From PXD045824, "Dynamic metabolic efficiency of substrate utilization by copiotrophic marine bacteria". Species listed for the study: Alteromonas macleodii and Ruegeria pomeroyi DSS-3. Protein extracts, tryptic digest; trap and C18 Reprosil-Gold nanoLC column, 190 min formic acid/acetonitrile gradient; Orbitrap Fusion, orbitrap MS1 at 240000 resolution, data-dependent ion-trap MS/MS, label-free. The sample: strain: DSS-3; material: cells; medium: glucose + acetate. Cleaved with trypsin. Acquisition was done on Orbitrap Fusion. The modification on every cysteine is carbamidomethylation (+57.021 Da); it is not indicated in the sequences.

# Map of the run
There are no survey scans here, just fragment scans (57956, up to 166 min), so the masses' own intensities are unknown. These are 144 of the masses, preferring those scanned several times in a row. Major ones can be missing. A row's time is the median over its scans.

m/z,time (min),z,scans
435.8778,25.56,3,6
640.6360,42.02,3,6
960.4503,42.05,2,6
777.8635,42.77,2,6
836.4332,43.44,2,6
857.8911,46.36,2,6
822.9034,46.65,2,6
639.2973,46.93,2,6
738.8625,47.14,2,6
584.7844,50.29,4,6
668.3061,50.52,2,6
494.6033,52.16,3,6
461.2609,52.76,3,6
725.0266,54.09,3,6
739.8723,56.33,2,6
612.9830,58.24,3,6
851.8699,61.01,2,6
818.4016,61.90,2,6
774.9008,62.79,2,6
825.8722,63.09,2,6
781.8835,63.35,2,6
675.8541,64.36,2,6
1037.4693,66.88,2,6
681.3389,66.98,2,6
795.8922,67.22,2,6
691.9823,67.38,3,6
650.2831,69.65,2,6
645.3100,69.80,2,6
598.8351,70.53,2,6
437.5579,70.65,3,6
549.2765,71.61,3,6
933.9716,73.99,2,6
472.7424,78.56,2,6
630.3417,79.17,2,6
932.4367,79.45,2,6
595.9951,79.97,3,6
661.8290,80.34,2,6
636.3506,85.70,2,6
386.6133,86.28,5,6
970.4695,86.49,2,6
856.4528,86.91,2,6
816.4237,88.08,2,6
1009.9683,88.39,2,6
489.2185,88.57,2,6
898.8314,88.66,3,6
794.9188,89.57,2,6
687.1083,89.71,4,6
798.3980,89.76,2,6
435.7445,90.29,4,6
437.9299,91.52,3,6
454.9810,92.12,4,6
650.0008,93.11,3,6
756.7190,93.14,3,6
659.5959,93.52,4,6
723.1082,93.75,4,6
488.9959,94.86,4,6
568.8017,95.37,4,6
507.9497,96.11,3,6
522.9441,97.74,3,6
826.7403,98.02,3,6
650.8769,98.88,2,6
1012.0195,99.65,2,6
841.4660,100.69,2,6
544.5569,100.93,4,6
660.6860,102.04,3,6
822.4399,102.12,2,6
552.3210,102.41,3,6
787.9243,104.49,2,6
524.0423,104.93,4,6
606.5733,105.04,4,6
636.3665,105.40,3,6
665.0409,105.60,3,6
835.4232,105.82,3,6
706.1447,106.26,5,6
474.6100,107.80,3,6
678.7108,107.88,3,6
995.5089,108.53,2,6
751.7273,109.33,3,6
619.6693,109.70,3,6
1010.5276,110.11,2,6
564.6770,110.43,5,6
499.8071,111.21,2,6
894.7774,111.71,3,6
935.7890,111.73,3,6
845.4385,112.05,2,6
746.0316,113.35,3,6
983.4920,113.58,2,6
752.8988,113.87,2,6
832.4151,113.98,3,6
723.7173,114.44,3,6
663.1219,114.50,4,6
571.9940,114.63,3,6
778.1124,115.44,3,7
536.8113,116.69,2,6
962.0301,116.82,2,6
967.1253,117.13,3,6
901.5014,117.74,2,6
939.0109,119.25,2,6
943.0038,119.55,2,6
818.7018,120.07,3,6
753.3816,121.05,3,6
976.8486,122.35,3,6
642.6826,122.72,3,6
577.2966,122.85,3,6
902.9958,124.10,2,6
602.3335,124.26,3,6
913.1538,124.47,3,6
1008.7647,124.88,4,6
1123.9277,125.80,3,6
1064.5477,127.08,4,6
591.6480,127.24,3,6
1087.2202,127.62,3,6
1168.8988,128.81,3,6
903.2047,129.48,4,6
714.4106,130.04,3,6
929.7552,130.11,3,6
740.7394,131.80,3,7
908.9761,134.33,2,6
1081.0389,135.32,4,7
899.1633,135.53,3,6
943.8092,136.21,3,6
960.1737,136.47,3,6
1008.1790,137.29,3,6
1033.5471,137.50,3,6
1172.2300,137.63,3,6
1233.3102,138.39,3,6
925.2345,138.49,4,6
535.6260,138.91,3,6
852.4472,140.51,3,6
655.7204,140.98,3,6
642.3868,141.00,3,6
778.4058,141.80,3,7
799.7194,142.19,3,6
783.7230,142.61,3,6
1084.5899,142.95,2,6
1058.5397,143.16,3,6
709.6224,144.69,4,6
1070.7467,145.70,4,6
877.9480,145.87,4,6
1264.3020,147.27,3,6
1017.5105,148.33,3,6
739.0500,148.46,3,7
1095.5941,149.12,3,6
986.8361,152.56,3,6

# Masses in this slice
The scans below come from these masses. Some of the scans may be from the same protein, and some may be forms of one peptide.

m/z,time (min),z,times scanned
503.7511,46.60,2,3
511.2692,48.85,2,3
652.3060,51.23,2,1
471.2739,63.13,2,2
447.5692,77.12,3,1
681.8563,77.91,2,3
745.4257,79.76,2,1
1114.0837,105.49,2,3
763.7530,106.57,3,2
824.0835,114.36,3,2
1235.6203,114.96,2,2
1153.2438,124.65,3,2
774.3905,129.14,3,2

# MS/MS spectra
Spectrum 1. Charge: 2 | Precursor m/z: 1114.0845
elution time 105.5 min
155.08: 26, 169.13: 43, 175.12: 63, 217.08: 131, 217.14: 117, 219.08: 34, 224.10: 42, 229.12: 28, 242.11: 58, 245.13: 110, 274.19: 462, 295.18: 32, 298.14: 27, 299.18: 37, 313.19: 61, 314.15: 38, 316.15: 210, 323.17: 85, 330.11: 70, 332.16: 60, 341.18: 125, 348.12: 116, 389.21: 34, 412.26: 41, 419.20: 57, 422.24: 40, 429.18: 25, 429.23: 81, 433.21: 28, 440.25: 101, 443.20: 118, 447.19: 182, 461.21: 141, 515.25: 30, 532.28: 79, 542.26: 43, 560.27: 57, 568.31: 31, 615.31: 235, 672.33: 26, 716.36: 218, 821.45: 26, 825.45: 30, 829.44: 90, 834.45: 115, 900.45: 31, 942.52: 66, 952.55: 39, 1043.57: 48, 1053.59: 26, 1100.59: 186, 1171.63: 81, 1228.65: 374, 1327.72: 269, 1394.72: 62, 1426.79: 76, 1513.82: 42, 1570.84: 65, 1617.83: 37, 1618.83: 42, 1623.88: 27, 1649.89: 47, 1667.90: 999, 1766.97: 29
Candidate peptides:
  IMSEVPGSVVGAGTLITPEDVR 0.99
Source protein: 2-dehydro-3-deoxy-phosphogluconate aldolase (eda-1, Q5LP21)
Peak assignments: y17 at 1667.90; y2 at 274.19; y12 at 1228.65; y13 at 1327.72; y5 at 615.31; y6 at 716.36; int SEV at 316.15; y10 at 1100.59; int MSEV at 447.19; b4 at 461.21; int SE at 217.08; int VPGS at 341.18; b4-H2O at 443.20; a2 at 217.14; int MSE at 348.12; y17++ at 834.45; b2 at 245.13; int PGSVV at 440.25; y7 at 829.44; y11 at 1171.63; a5 at 532.28; y14 at 1426.79; int MSE-H2O at 330.11; y8 at 942.52; y16 at 1570.84; y1 at 175.12; b3 at 332.16; int PGS at 242.11; b5 at 560.27; y9 at 1043.57; y17-H2O at 1649.89; b5-H2O at 542.26; int PGS-H2O at 224.10; y15 at 1513.82; b3-H2O at 314.15; y3 at 389.21; int MS at 219.08; b9 at 900.45; y17-H2O++ at 825.45; y18 at 1766.97; a4 at 433.21; int EV at 229.12; int SEV-H2O at 298.14; int PG at 155.08

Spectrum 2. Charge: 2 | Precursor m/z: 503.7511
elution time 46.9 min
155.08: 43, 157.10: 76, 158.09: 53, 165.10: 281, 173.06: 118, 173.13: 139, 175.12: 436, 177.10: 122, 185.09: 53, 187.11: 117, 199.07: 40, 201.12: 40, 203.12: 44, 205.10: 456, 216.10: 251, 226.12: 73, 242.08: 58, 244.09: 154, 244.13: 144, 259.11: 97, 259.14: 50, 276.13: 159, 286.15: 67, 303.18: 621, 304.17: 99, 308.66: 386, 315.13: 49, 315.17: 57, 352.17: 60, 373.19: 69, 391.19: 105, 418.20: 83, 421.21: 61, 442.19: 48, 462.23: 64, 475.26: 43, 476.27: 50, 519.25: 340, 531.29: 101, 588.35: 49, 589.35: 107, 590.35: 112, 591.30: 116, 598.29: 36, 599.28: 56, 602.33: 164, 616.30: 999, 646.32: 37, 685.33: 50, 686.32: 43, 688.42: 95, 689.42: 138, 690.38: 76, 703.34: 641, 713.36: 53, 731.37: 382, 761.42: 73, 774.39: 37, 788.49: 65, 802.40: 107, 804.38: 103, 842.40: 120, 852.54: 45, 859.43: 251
Candidate peptides:
  FGVSPGATDR 0.99
Source protein: 2-dehydro-3-deoxy-phosphogluconate aldolase (eda-1, Q5LP21)
Peak assignments: b7 at 616.30; y7 at 703.34; b2 at 205.10; y1 at 175.12; y6++ at 308.66; y5 at 519.25; y9 at 859.43; int GVS at 244.13; a2 at 177.10; y9-NH3 at 842.40; int VS at 187.11; y8 at 802.40; b4 at 391.19; int GV at 157.10; int PGA at 226.12; b4-H2O at 373.19; b3-H2O at 286.15; y4 at 462.23; y9-H2O++ at 421.21; y7++ at 352.17; y6-NH3 at 599.28; y1-NH3 at 158.09; int SP at 185.09; y7-H2O at 685.33; int PGATD at 442.19; int PG at 155.08; b7-H2O at 598.29
Probably co-isolated: FQEALDQR [z=2] - b2 at 276.13; y2 at 303.18; y3 at 418.20; y4 at 531.29; y5 at 602.33; y6 at 731.37

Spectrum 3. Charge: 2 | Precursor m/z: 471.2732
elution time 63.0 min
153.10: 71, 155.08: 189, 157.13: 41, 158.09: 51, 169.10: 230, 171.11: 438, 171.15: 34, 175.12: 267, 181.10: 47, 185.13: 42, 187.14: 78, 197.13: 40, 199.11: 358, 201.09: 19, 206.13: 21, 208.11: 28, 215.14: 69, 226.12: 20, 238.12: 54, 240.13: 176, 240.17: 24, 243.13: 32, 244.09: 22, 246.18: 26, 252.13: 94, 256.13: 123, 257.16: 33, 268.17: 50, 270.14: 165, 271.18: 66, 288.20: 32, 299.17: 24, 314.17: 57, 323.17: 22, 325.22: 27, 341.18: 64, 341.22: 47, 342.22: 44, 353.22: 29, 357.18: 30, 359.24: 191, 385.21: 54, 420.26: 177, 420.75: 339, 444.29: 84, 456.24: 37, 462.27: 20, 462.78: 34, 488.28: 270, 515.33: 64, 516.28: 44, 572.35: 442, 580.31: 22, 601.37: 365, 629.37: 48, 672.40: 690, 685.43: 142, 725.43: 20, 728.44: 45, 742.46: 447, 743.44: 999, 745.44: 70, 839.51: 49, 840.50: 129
Candidate peptides:
  TPAALEAIR 0.99
Source protein: 2-dehydro-3-deoxy-phosphogluconate aldolase (eda-1, Q5LP21)
Peak assignments: y7 at 743.44; y6 at 672.40; a2 at 171.11; y5 at 601.37; b2 at 199.11; y8++ at 420.75; y4 at 488.28; y1 at 175.12; int PA at 169.10; y3 at 359.24; int PAA at 240.13; b3 at 270.14; y8 at 840.50; b3-H2O at 252.13; int LE-CO at 215.14; y2-NH3 at 271.18; b4 at 341.18; int ALE at 314.17; int AALE at 385.21; y1-NH3 at 158.09; b2-H2O at 181.10; y3-NH3 at 342.22; int AL at 185.13; int AL-CO at 157.13; y2 at 288.20; int LE at 243.13; int PAAL at 353.22; b4-H2O at 323.17; p-H2O++ at 462.27; y7-H2O at 725.43; int EA at 201.09
Probably co-isolated: TPGLGAGIVR [z=2] - b3 at 256.13; y4 at 444.29; y5 at 515.33; y6 at 572.35; y7 at 685.43; y8 at 742.46; y9 at 839.51

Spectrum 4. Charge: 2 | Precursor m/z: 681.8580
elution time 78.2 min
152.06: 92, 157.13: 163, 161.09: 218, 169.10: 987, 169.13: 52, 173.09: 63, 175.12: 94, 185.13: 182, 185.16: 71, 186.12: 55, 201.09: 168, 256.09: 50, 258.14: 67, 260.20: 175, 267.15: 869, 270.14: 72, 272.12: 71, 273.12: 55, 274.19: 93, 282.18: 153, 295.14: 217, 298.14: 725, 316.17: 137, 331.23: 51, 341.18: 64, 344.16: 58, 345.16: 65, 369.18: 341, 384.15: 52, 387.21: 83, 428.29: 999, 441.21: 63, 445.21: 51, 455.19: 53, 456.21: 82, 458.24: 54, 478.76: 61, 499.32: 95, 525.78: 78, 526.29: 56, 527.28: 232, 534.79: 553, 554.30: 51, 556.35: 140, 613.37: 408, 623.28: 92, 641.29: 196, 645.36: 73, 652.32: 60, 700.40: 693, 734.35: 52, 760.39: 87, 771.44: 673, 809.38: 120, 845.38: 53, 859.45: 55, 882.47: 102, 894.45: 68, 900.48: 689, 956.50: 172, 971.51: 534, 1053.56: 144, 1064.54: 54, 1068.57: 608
Candidate peptides:
  FFPAEASGGAPALK 0.99
Source protein: 2-dehydro-3-deoxy-phosphogluconate aldolase (eda-1, Q5LP21)
Peak assignments: y4 at 428.29; int PA at 169.10; a2 at 267.15; int PAE at 298.14; y8 at 700.40; y10 at 900.48; y9 at 771.44; y12 at 1068.57; y12++ at 534.79; y11 at 971.51; y7 at 613.37; int PAEA at 369.18; b2 at 295.14; int AL at 185.13; y2 at 260.20; int AE at 201.09; int AL-CO at 157.13; int PAL at 282.18; y6 at 556.35; y10-H2O at 882.47; y5 at 499.32; int PAEAS at 456.21; y12-H2O++ at 525.78; int AEA at 272.12; int AE-CO at 173.09; int ASGG at 273.12; y3 at 331.23; int FPAE at 445.21

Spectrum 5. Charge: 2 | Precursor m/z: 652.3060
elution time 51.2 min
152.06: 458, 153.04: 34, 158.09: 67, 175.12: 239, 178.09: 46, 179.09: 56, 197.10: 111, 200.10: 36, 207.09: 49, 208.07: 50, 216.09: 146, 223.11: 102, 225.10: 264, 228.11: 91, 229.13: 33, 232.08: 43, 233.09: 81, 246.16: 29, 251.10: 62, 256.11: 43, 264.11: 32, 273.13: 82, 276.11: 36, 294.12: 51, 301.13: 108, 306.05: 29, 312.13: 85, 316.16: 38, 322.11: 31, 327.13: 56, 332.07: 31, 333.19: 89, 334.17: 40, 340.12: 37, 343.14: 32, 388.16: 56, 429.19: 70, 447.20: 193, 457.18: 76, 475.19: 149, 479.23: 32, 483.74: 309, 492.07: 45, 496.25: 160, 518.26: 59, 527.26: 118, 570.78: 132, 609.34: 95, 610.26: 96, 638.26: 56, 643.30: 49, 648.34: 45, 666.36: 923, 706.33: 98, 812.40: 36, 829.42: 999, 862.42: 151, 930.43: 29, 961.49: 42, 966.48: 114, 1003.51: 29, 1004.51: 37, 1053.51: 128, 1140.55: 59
Candidate peptides:
  YSSHYGLYSAR 0.99
Source protein: Uncharacterized protein (SPO1412a, V5UZ14)
Peak assignments: y7 at 829.42; y6 at 666.36; y8++ at 483.74; int SH at 225.10; y1 at 175.12; a4 at 447.20; y4 at 496.25; b4 at 475.19; y10++ at 570.78; y9 at 1053.51; y9++ at 527.26; y8 at 966.48; int SH-CO at 197.10; int HY at 301.13; a2 at 223.11; a5 at 610.26; y5 at 609.34; y3 at 333.19; int SSH at 312.13; int HY-CO at 273.13; b2-H2O at 233.09; b4-H2O at 457.18; y1-NH3 at 158.09; b2 at 251.10; y10 at 1140.55; y9-H2O++ at 518.26; int SHY at 388.16; b5 at 638.26; int SSH-H2O at 294.12; int SH-H2O at 207.09; p-H2O++ at 643.30; int YGL at 334.17; y3-NH3 at 316.16; y7-NH3 at 812.40; y2-NH3 at 229.13; y4-NH3 at 479.23; y2 at 246.16

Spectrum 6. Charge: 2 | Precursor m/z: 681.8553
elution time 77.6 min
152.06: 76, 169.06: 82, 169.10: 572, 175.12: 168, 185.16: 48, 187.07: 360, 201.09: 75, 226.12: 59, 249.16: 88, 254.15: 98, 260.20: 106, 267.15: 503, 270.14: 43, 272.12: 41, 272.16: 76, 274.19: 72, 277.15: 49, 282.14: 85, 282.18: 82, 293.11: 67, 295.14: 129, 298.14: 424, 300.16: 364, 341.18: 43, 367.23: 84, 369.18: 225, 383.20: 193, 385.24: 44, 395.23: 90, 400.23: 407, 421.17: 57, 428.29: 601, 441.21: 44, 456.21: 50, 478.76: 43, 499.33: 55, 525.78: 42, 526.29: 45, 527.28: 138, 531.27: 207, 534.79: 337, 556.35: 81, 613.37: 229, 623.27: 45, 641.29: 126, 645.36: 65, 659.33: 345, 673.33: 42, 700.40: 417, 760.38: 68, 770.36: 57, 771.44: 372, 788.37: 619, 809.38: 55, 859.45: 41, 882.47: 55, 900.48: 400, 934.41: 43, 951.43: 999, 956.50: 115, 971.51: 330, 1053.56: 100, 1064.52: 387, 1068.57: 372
Same precursor as scan 4. The peaks in common include scan 4's y6, y7, y8, y9, y10, y11, y12 and y12++.
Candidate peptides:
  FFPAEASGGAPALK 0.99
Source protein: 2-dehydro-3-deoxy-phosphogluconate aldolase (eda-1, Q5LP21)
Peak assignments: y4 at 428.29; a2 at 267.15; int PAE at 298.14; y8 at 700.40; y10 at 900.48; y9 at 771.44; y12 at 1068.57; y12++ at 534.79; y11 at 971.51; y7 at 613.37; int PAEA at 369.18; b2 at 295.14; y2 at 260.20; int PAL at 282.18; y6 at 556.35; int GAP at 226.12; y5 at 499.33; y10-H2O at 882.47; int PAEAS at 456.21; y12-H2O++ iso1 at 526.29; y12-H2O++ at 525.78; int AEA at 272.12
Probably co-isolated: EGLLYEQMPQR [z=2] - y1 at 175.12; b2 at 187.07; b3 at 300.16; y3 at 400.23; y4 at 531.27; y5 at 659.33; y6 at 788.37; y7 at 951.43; y8 at 1064.52

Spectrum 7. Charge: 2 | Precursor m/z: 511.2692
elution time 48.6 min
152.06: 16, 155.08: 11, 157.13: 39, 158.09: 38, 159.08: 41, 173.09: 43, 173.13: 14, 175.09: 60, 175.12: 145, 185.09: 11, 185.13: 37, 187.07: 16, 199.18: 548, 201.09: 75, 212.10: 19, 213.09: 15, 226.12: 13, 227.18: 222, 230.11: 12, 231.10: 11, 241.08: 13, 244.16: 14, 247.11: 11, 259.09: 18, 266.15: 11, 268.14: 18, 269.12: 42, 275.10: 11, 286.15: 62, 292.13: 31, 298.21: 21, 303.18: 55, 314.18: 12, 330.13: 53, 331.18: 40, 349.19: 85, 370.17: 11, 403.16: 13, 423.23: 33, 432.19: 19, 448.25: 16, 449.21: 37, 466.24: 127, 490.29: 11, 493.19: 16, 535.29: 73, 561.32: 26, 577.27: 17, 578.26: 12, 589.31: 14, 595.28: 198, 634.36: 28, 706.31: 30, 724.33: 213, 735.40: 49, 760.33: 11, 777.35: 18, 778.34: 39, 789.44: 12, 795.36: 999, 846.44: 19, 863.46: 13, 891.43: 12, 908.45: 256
Candidate peptides:
  ILAEEYQR 0.99
Source protein: Hydrolase, TatD family (SPO2742, Q5LPV7)
Peak assignments: y6 at 795.36; a2 at 199.18; y7 at 908.45; b2 at 227.18; y5 at 724.33; y4 at 595.28; y1 at 175.12; y3 at 466.24; int AE at 201.09; y2-NH3 at 286.15; y2 at 303.18; int AEE at 330.13; int AE-CO at 173.09; int LA-CO at 157.13; y6-NH3 at 778.34; y1-NH3 at 158.09; y3-NH3 at 449.21; int LA at 185.13; int YQ at 292.13; y5-H2O at 706.31; b3 at 298.21; int EE at 259.09; y6-H2O at 777.35; y4-H2O at 577.27; int AEEY at 493.19; int EE-H2O at 241.08; y4-NH3 at 578.26; y7-NH3 at 891.43; int EE-CO at 231.10

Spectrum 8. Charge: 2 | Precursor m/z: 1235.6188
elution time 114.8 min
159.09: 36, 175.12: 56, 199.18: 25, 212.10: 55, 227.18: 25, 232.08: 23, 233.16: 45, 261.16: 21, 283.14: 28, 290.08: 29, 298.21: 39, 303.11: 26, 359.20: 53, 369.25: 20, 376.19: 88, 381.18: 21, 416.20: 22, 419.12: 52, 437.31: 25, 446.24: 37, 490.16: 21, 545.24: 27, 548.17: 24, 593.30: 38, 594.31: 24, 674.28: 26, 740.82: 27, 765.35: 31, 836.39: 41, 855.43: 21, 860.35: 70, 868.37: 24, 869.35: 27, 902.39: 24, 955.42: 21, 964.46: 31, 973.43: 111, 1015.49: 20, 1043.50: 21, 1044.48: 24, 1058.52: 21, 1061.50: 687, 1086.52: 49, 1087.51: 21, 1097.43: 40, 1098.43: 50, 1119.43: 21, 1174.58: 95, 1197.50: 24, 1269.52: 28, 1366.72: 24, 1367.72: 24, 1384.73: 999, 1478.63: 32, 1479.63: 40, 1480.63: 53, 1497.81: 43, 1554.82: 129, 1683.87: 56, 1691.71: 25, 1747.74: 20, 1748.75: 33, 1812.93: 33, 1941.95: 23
Candidate peptides:
  LLAACEEEGLPLLPGAATASEAMR 0.99
Source protein: 2-dehydro-3-deoxy-phosphogluconate aldolase (eda-1, Q5LP21)
Peak assignments: y14 at 1384.73; y11 at 1061.50; y16 at 1554.82; b9 at 973.43; y12 at 1174.58; y1 at 175.12; y17 at 1683.87; int CEE at 419.12; b10 at 1086.52; y15 at 1497.81; y8 at 836.39; b3 at 298.21; y18 at 1812.93; y10 at 964.46; y7 at 765.35; int CE at 290.08; int AAC at 303.11; b2 at 227.18; int LPLL at 437.31; a2 at 199.18; y14-NH3 at 1367.72; y14-H2O at 1366.72; int CEEE at 548.17; y11-NH3 at 1044.48; y19 at 1941.95; int AC at 232.08; int LAAC at 416.20; b9-H2O at 955.42; a10 at 1058.52; y11-H2O at 1043.50; int ACEE at 490.16; b4 at 369.25

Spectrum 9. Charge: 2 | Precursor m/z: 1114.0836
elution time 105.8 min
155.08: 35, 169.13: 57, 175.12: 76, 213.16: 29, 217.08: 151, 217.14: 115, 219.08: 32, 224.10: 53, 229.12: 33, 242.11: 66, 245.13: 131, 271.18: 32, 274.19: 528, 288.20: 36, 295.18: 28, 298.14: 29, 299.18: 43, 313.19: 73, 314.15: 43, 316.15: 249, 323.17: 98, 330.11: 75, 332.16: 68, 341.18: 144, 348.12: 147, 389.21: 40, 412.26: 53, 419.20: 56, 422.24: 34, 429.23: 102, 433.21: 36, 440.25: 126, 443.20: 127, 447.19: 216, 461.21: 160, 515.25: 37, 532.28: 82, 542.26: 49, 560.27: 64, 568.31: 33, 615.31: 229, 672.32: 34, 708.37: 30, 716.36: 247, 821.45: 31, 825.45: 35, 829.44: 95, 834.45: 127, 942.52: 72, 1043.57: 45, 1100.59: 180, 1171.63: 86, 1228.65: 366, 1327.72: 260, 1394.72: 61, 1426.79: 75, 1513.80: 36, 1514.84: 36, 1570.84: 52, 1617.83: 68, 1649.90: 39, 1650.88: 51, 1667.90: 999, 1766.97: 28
Same precursor as scan 1 and at about the same time. Recurring here: scan 1's y11, y12, y13, y14, y16, y17, y17++ and y18.
Candidate peptides:
  IMSEVPGSVVGAGTLITPEDVR 0.99
Source protein: 2-dehydro-3-deoxy-phosphogluconate aldolase (eda-1, Q5LP21)
Peak assignments: y17 at 1667.90; y2 at 274.19; y12 at 1228.65; y13 at 1327.72; int SEV at 316.15; y6 at 716.36; y5 at 615.31; int MSEV at 447.19; y10 at 1100.59; b4 at 461.21; int SE at 217.08; int MSE at 348.12; int VPGS at 341.18; b2 at 245.13; b4-H2O at 443.20; y17++ at 834.45; int PGSVV at 440.25; a2 at 217.14; y7 at 829.44; y11 at 1171.63; a5 at 532.28; y1 at 175.12; y14 at 1426.79; int MSE-H2O at 330.11; y8 at 942.52; b3 at 332.16; int PGS at 242.11; b5 at 560.27; int PGS-H2O at 224.10; y16 at 1570.84; b5-H2O at 542.26; y9 at 1043.57; b3-H2O at 314.15; y3 at 389.21; y17-H2O at 1649.90; a4 at 433.21; y17-H2O++ at 825.45; int PG at 155.08; int EV at 229.12; int MS at 219.08; int SEV-H2O at 298.14; y18 at 1766.97

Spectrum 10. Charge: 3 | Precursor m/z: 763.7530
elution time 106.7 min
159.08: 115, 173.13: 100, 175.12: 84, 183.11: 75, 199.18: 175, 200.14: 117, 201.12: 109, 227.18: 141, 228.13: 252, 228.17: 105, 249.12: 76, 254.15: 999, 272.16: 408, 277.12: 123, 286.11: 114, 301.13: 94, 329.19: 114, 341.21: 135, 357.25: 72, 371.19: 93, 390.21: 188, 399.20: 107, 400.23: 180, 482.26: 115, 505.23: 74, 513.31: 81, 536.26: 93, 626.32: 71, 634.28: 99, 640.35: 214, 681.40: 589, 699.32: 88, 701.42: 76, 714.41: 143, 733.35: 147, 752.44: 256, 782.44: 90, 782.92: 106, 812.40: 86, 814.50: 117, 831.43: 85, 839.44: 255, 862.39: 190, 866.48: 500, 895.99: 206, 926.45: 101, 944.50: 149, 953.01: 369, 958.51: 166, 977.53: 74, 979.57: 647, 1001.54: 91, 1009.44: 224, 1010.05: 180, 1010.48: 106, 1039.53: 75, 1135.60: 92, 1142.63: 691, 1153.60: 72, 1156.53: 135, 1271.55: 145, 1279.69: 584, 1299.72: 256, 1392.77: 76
Candidate peptides:
  ASLLNLNGNIHYLNAPAIAGPR 0.99
Source protein: Uncharacterized protein (SPO1412a, V5UZ14)
Peak assignments: b3-H2O at 254.15; y11 at 1142.63; y10 at 979.57; y7 at 681.40; y12 at 1279.69; y9 at 866.48; b3 at 272.16; y18++ at 953.01; y8 at 752.44; y16++ at 839.44; int LN at 228.13; y12++ at 640.35; y17++ at 895.99; y4 at 400.23; int LL-CO at 199.18; y18-NH3++ at 944.50; int LL at 227.18; int LN-CO at 200.14; b5-NH3 at 482.26; b2 at 159.08; int NGN at 286.11; y3 at 329.19; int SL at 201.12; int NLNG at 399.20; int SL-CO at 173.13; int HY at 301.13; y1 at 175.12; y5 at 513.31; y13 at 1392.77; int SL-H2O at 183.11

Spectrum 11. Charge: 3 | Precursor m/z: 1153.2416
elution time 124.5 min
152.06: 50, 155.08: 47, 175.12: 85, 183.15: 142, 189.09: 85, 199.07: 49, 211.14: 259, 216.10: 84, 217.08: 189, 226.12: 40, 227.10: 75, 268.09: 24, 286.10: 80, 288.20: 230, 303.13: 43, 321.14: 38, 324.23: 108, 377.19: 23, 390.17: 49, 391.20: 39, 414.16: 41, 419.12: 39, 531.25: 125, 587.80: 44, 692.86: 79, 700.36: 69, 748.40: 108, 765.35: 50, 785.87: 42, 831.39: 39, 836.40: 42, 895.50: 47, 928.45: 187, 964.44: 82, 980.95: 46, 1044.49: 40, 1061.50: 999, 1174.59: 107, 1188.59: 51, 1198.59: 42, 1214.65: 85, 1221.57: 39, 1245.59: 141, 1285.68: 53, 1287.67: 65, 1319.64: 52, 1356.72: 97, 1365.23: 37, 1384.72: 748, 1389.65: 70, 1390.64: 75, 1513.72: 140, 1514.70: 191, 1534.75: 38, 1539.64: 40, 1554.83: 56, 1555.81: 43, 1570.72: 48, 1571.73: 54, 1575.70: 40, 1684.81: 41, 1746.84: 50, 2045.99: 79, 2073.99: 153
Relative to scan 8, this peptide measures about 987.48 Da heavier. Shared peaks include that scan's y1, y7, y8, y10, y11, y12, y14 and y16. Shifted by that mass: that scan's b2 to 1214.65 (b12 here), b3 to 1285.68 (b13 here), b4 to 1356.72 (b14 here), b10 to 2073.99 (b20 here).
Candidate peptides:
  FGVSPGATDRLLAACEEEGLPLLPGAATASEAMR 0.90
Source protein: 2-dehydro-3-deoxy-phosphogluconate aldolase (eda-1, Q5LP21)
Peak assignments: y11 at 1061.50; y14 at 1384.72; int LP at 211.14; b20 at 2073.99; int LP-CO at 183.15; y11++ at 531.25; int LPL at 324.23; y12 at 1174.59; b14 at 1356.72; y1 at 175.12; b12 at 1214.65; y10 at 964.44; a20 at 2045.99; y14++ at 692.86; y13 at 1287.67; y16 at 1554.83; b13 at 1285.68; y7 at 765.35; int PG at 155.08; b19++ at 980.95; y12++ at 587.80; y8 at 836.40; y11-NH3 at 1044.49; int PGA at 226.12; b4 at 391.20; int CEE at 419.12; y3 at 377.19
Probably co-isolated: DTSQPEYLEAQIAEHGLWGSPGYPMPEADIR [z=3] - b2 at 217.08; y2 at 288.20; y6 at 700.36; y8 at 928.45; y11 at 1245.59; y13 at 1389.65

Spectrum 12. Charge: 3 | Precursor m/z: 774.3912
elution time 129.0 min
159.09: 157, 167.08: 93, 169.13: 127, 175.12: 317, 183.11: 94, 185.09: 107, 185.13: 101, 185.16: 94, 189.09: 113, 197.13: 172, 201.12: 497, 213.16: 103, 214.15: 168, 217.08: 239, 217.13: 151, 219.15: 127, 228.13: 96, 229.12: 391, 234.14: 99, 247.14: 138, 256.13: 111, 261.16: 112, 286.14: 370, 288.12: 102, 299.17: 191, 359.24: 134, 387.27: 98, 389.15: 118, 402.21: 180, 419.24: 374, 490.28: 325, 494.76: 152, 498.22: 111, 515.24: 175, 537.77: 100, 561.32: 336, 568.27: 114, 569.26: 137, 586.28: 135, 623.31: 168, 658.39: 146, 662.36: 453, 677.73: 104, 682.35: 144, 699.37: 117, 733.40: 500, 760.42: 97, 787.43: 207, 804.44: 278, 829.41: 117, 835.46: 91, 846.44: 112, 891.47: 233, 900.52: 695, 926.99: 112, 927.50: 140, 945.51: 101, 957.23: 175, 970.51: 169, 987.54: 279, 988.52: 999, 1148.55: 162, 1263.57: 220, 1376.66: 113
Candidate peptides:
  SEANLALFVLDCPSAATAAPFR 0.99
Source protein: Uncharacterized protein (SPO1412a, V5UZ14)
Peak assignments: y10 at 988.52; y7 at 733.40; int LD-CO at 201.12; y6 at 662.36; int LD at 229.12; y3 at 419.24; y5 at 561.32; y4 at 490.28; y1 at 175.12; y8 at 804.44; b2 at 217.08; y9 at 891.47; y12 at 1263.57; int ANL at 299.17; y3-NH3 at 402.21; b5 at 515.24; y10-H2O at 970.51; y11 at 1148.55; y10++ at 494.76; b9-H2O at 927.50; int FV at 247.14; b6-NH3 at 569.26; b6 at 586.28; int FV-CO at 219.15; int LDC at 389.15; b7 at 699.37; b8-NH3 at 829.41; b6-H2O at 568.27; y13 at 1376.66; a2 at 189.09; int LF at 261.16; b8 at 846.44; int PSA at 256.13; b5-NH3 at 498.22; int PS at 185.09; int VL at 213.16; b3 at 288.12; int LA at 185.13; b9 at 945.51; int NL at 228.13; int VL-CO at 185.16; int PS-H2O at 167.08

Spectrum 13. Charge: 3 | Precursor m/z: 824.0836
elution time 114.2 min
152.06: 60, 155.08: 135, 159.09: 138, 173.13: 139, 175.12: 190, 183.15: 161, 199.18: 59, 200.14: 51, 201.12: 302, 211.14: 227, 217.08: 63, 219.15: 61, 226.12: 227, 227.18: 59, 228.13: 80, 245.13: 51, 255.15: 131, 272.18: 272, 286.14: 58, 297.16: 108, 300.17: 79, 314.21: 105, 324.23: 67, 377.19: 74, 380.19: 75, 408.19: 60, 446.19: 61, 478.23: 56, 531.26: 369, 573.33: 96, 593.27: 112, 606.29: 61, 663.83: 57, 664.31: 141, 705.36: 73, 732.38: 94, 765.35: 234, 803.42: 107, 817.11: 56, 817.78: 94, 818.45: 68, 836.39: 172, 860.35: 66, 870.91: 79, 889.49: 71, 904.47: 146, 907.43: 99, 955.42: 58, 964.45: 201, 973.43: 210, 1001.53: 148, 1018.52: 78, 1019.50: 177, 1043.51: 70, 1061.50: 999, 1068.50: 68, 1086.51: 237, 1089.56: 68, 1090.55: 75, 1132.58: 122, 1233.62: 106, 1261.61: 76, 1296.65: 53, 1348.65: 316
Same neutral mass as scan 8, in a different charge state. Shared peaks include scan 8's b2, b9, b10, y1, y7, y8, y10 and y11.
Candidate peptides:
  LLAACEEEGLPLLPGAATASEAMR 0.99
Source protein: 2-dehydro-3-deoxy-phosphogluconate aldolase (eda-1, Q5LP21)
Peak assignments: y11 at 1061.50; y11++ at 531.26; b10 at 1086.51; y7 at 765.35; int LP at 211.14; int PGA at 226.12; b9 at 973.43; y10 at 964.45; y1 at 175.12; y8 at 836.39; int LP-CO at 183.15; y6 at 664.31; int PG at 155.08; y5 at 593.27; int PGAA at 297.16; y9 at 907.43; y3 at 377.19; b10-H2O at 1068.50; int LPL at 324.23; int SE at 217.08; b2 at 227.18; a2 at 199.18; b9-H2O at 955.42; b12 at 1296.65
Probably co-isolated: WLSELDTASGNLWR [z=2] - b2 at 300.17; y7 at 803.42; y8 at 904.47; y9 at 1019.50; y10 at 1132.58; y11 at 1261.61; y12 at 1348.65

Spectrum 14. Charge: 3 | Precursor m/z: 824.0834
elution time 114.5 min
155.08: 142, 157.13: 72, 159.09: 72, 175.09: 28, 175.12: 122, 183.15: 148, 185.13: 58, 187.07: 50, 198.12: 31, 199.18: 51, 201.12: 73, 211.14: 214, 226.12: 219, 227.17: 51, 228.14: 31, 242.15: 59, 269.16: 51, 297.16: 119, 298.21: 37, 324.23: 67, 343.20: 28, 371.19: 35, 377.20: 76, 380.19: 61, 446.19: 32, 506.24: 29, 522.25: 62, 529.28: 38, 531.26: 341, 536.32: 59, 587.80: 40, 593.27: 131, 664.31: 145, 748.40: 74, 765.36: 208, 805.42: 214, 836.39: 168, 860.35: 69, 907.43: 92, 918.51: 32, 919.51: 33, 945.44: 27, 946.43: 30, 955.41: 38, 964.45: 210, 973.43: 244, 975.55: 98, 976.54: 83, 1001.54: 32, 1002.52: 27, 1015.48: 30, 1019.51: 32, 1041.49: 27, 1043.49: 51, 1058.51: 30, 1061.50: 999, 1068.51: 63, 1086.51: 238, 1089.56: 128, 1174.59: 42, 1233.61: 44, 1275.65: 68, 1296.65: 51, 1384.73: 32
Same precursor as scan 13 and at about the same time. Recurring here: scan 13's y5, y6, y7, y8, y9, y10, y11 and y11++.
Candidate peptides:
  LLAACEEEGLPLLPGAATASEAMR 0.99
Source protein: 2-dehydro-3-deoxy-phosphogluconate aldolase (eda-1, Q5LP21)
Peak assignments: y11 at 1061.50; y11++ at 531.26; b9 at 973.43; b10 at 1086.51; int PGA at 226.12; int LP at 211.14; y10 at 964.45; y7 at 765.36; y8 at 836.39; int LP-CO at 183.15; y6 at 664.31; int PG at 155.08; y5 at 593.27; y1 at 175.12; int PGAA at 297.16; y9 at 907.43; y3 at 377.20; int LPL at 324.23; b10-H2O at 1068.51; y11-H2O++ at 522.25; b12 at 1296.65; y11-H2O at 1043.49; a2 at 199.18; b2 at 227.17; int EG at 187.07; y12 at 1174.59; y12++ at 587.80; b9-H2O at 955.41; b5 at 529.28; b3 at 298.21; y14 at 1384.73; y10-H2O at 946.43; y4 at 506.24; a9 at 945.44
Probably co-isolated: ALGEWNGLGPDFTIR [z=2] - b2 at 185.13; b3 at 242.15; b4 at 371.19; y4 at 536.32; y6 at 748.40; y7 at 805.42; y8 at 918.51; y10 at 1089.56; y11 at 1275.65

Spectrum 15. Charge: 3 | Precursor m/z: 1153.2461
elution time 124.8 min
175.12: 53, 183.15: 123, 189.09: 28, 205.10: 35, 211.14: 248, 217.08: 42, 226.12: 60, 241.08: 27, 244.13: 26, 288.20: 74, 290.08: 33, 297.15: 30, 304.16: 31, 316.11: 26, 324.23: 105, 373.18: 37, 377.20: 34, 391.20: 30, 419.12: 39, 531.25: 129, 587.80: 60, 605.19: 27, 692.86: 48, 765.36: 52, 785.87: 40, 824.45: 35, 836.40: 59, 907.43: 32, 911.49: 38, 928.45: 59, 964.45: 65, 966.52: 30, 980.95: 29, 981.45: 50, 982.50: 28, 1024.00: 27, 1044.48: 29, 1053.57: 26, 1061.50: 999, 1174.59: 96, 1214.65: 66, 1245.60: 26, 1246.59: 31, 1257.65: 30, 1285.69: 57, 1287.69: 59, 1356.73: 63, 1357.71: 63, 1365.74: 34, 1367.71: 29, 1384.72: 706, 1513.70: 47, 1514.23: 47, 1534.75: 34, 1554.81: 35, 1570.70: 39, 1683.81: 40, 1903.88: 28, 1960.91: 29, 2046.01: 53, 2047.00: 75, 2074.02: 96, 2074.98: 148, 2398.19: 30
Same precursor as scan 11 and at about the same time. The peaks in common include that scan's y10, y11, y11++, y12, y12++, y14, y14++ and y16.
Candidate peptides:
  FGVSPGATDRLLAACEEEGLPLLPGAATASEAMR 0.99
Source protein: 2-dehydro-3-deoxy-phosphogluconate aldolase (eda-1, Q5LP21)
Peak assignments: y11 at 1061.50; y14 at 1384.72; int LP at 211.14; y11++ at 531.25; int LP-CO at 183.15; int LPL at 324.23; y12 at 1174.59; b20 at 2074.02; b12 at 1214.65; y10 at 964.45; b14 at 1356.73; y12++ at 587.80; int PGA at 226.12; y8 at 836.40; b13 at 1285.69; y1 at 175.12; y7 at 765.36; b19++ iso1 at 981.45; y14++ at 692.86; int TD at 217.08; int CEE at 419.12; b4-H2O at 373.18; b2 at 205.10; y16 at 1554.81; y3 at 377.20; int CE at 290.08; y9 at 907.43; b3 at 304.16; int PGAA at 297.15; b4 at 391.20; y11-NH3 at 1044.48; b19++ at 980.95; y14-NH3 at 1367.71; b19 at 1960.91; int TD-CO at 189.09; b18 at 1903.88; int EEG at 316.11; int GVS at 244.13

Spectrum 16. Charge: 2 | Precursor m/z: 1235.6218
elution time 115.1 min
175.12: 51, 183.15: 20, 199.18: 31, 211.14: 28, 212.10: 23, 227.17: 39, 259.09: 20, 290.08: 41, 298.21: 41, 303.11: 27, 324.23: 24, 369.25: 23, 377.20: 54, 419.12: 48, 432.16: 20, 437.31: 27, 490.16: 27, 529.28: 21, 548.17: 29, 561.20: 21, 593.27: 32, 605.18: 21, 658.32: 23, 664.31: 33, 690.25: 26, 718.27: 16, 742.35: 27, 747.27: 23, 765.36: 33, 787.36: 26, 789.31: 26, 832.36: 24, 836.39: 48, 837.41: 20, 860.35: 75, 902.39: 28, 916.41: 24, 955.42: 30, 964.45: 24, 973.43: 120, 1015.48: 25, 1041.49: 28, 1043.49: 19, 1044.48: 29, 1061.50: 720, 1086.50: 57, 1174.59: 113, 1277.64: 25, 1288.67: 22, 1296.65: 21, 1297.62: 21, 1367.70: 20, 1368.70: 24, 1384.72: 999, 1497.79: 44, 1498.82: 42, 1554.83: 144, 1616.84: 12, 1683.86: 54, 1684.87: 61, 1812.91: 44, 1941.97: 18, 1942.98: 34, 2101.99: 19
The same neutral mass as scan 13, at another charge. Recurring here: scan 13's y1, y3, y5, y6, y7, y8, y10 and y11.
Candidate peptides:
  LLAACEEEGLPLLPGAATASEAMR 0.99
Source protein: 2-dehydro-3-deoxy-phosphogluconate aldolase (eda-1, Q5LP21)
Peak assignments: y14 at 1384.72; y11 at 1061.50; y16 at 1554.83; b9 at 973.43; y12 at 1174.59; y17 iso1 at 1684.87; b10 at 1086.50; y17 at 1683.86; y3 at 377.20; y1 at 175.12; int CEE at 419.12; y8 at 836.39; y18 at 1812.91; y15 at 1497.79; int CE at 290.08; b3 at 298.21; b2 at 227.17; y19 iso1 at 1942.98; y7 at 765.36; y6 at 664.31; y5 at 593.27; a2 at 199.18; b9-H2O at 955.42; y11-NH3 at 1044.48; int CEEE at 548.17; int LP at 211.14; int AAC at 303.11; int ACEE at 490.16; int LPLL at 437.31; b7 at 787.36; y14-NH3 iso1 at 1368.70; y10 at 964.45; b8 at 916.41; int LPL at 324.23; b6 at 658.32; b4 at 369.25; b5 at 529.28; b12 at 1296.65; int AACE at 432.16; y14-NH3 at 1367.70; int EE at 259.09; int LP-CO at 183.15; y11-H2O at 1043.49; y20 at 2101.99; y19 at 1941.97; b16-H2O at 1616.84

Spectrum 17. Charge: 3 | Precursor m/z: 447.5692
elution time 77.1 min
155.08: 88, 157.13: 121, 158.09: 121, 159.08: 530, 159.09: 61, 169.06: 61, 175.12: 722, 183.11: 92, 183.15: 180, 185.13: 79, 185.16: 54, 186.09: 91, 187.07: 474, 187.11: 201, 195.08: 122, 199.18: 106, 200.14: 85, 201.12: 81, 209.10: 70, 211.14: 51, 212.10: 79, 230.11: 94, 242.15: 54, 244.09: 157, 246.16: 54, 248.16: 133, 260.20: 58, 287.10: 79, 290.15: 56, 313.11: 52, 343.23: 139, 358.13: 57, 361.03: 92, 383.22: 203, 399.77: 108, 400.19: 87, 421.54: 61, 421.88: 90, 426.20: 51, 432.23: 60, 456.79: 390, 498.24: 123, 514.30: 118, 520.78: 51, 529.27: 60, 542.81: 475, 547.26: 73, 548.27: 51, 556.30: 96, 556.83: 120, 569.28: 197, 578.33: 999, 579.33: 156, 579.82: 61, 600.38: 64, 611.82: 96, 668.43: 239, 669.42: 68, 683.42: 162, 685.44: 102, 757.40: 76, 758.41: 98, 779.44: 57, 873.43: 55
Candidate peptides:
  TQANFDRLFTK 0.90
Source protein: Hydrolase, TatD family (SPO2742, Q5LPV7)
Peak assignments: y2 at 248.16; y9++ at 556.30; y10-NH3++ at 611.82; b2 at 230.11; b2-H2O at 212.10; y6 at 779.44; y8++ at 520.78
Probably co-isolated: IDQRFPLDQVADAHR [z=4] - y1 at 175.12; y3 at 383.22; y4 at 498.24; y5 at 569.28; b6 at 757.40

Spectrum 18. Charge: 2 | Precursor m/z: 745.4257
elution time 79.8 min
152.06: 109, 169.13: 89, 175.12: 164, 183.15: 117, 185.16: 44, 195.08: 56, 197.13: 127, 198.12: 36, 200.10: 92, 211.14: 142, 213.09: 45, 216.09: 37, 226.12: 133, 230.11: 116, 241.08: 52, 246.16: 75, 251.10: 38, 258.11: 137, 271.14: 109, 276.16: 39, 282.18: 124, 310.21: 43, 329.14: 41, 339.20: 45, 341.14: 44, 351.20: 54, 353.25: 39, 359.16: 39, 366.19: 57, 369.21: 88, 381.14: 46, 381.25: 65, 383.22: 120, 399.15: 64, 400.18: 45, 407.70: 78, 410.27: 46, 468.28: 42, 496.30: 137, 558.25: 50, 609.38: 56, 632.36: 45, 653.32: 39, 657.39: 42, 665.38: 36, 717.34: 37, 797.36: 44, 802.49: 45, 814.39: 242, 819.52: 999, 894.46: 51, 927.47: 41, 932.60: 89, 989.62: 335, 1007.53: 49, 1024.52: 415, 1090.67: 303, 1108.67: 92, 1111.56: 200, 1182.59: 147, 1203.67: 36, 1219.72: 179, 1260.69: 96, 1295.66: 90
Candidate peptides:
  AAQETGLPLIIHAR 0.99
Source protein: Hydrolase, TatD family (SPO2742, Q5LPV7)
Peak assignments: y7 at 819.52; y9 at 989.62; y10 at 1090.67; y11 at 1219.72; y1 at 175.12; int LP at 211.14; int QE at 258.11; y4 at 496.30; y3 at 383.22; int LP-CO at 183.15; int QE-CO at 230.11; b3 at 271.14; int AQ at 200.10; y8 at 932.60; int TGLP at 369.21; y2 at 246.16; y3-NH3 at 366.19; y5 at 609.38; b6 at 558.25; y7++ at 410.27; y7-NH3 at 802.49; b4 at 400.18; int QET-H2O at 341.14; int AQE at 329.14; int QET at 359.16; b7-H2O at 653.32; y12-H2O++ at 665.38
Probably co-isolated: VPLASPLPPVCADR [z=2] - b2 at 197.13; b3 at 310.21; b4 at 381.25; b5 at 468.28; y6 at 717.34; y7 at 814.39; y8 at 927.47; y9 at 1024.52; y10 at 1111.56; y11 at 1182.59

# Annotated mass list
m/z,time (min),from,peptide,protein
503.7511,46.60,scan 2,FGVSPGATDR,eda-1
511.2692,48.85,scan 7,ILAEEYQR,"Hydrolase, TatD family (Q5LPV7)"
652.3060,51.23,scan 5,YSSHYGLYSAR,Uncharacterized protein (V5UZ14)
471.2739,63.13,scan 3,TPAALEAIR,eda-1
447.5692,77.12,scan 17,TQANFDRLFTK,"Hydrolase, TatD family (Q5LPV7)"
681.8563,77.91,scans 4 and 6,FFPAEASGGAPALK,eda-1
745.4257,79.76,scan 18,AAQETGLPLIIHAR,"Hydrolase, TatD family (Q5LPV7)"
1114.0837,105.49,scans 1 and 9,IMSEVPGSVVGAGTLITPEDVR,eda-1
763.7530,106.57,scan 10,ASLLNLNGNIHYLNAPAIAGPR,Uncharacterized protein (V5UZ14)
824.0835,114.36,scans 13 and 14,LLAACEEEGLPLLPGAATASEAMR,eda-1
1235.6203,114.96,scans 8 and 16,LLAACEEEGLPLLPGAATASEAMR,eda-1
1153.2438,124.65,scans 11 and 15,FGVSPGATDRLLAACEEEGLPLLPGAATASEAMR,eda-1
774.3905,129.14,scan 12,SEANLALFVLDCPSAATAAPFR,Uncharacterized protein (V5UZ14)

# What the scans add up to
- Scans 1, 2, 3, 4, 6, 8, 9, 11, 13, 14, 15 and 16: 6 peptides of 2-dehydro-3-deoxy-phosphogluconate aldolase (eda-1, Q5LP21). These scans cover residues 48-78, 87-120 and 131-144 of its 210 residues.
- Scans 5, 10 and 12: 3 peptides of Uncharacterized protein (SPO1412a, V5UZ14). These scans cover residues 5-26, 55-65 and 74-95 of its 221 residues.
- Scans 7, 17 and 18: 3 peptides of Hydrolase, TatD family (SPO2742, Q5LPV7). These scans cover residues 125-138, 147-154 and 253-263 of its 271 residues.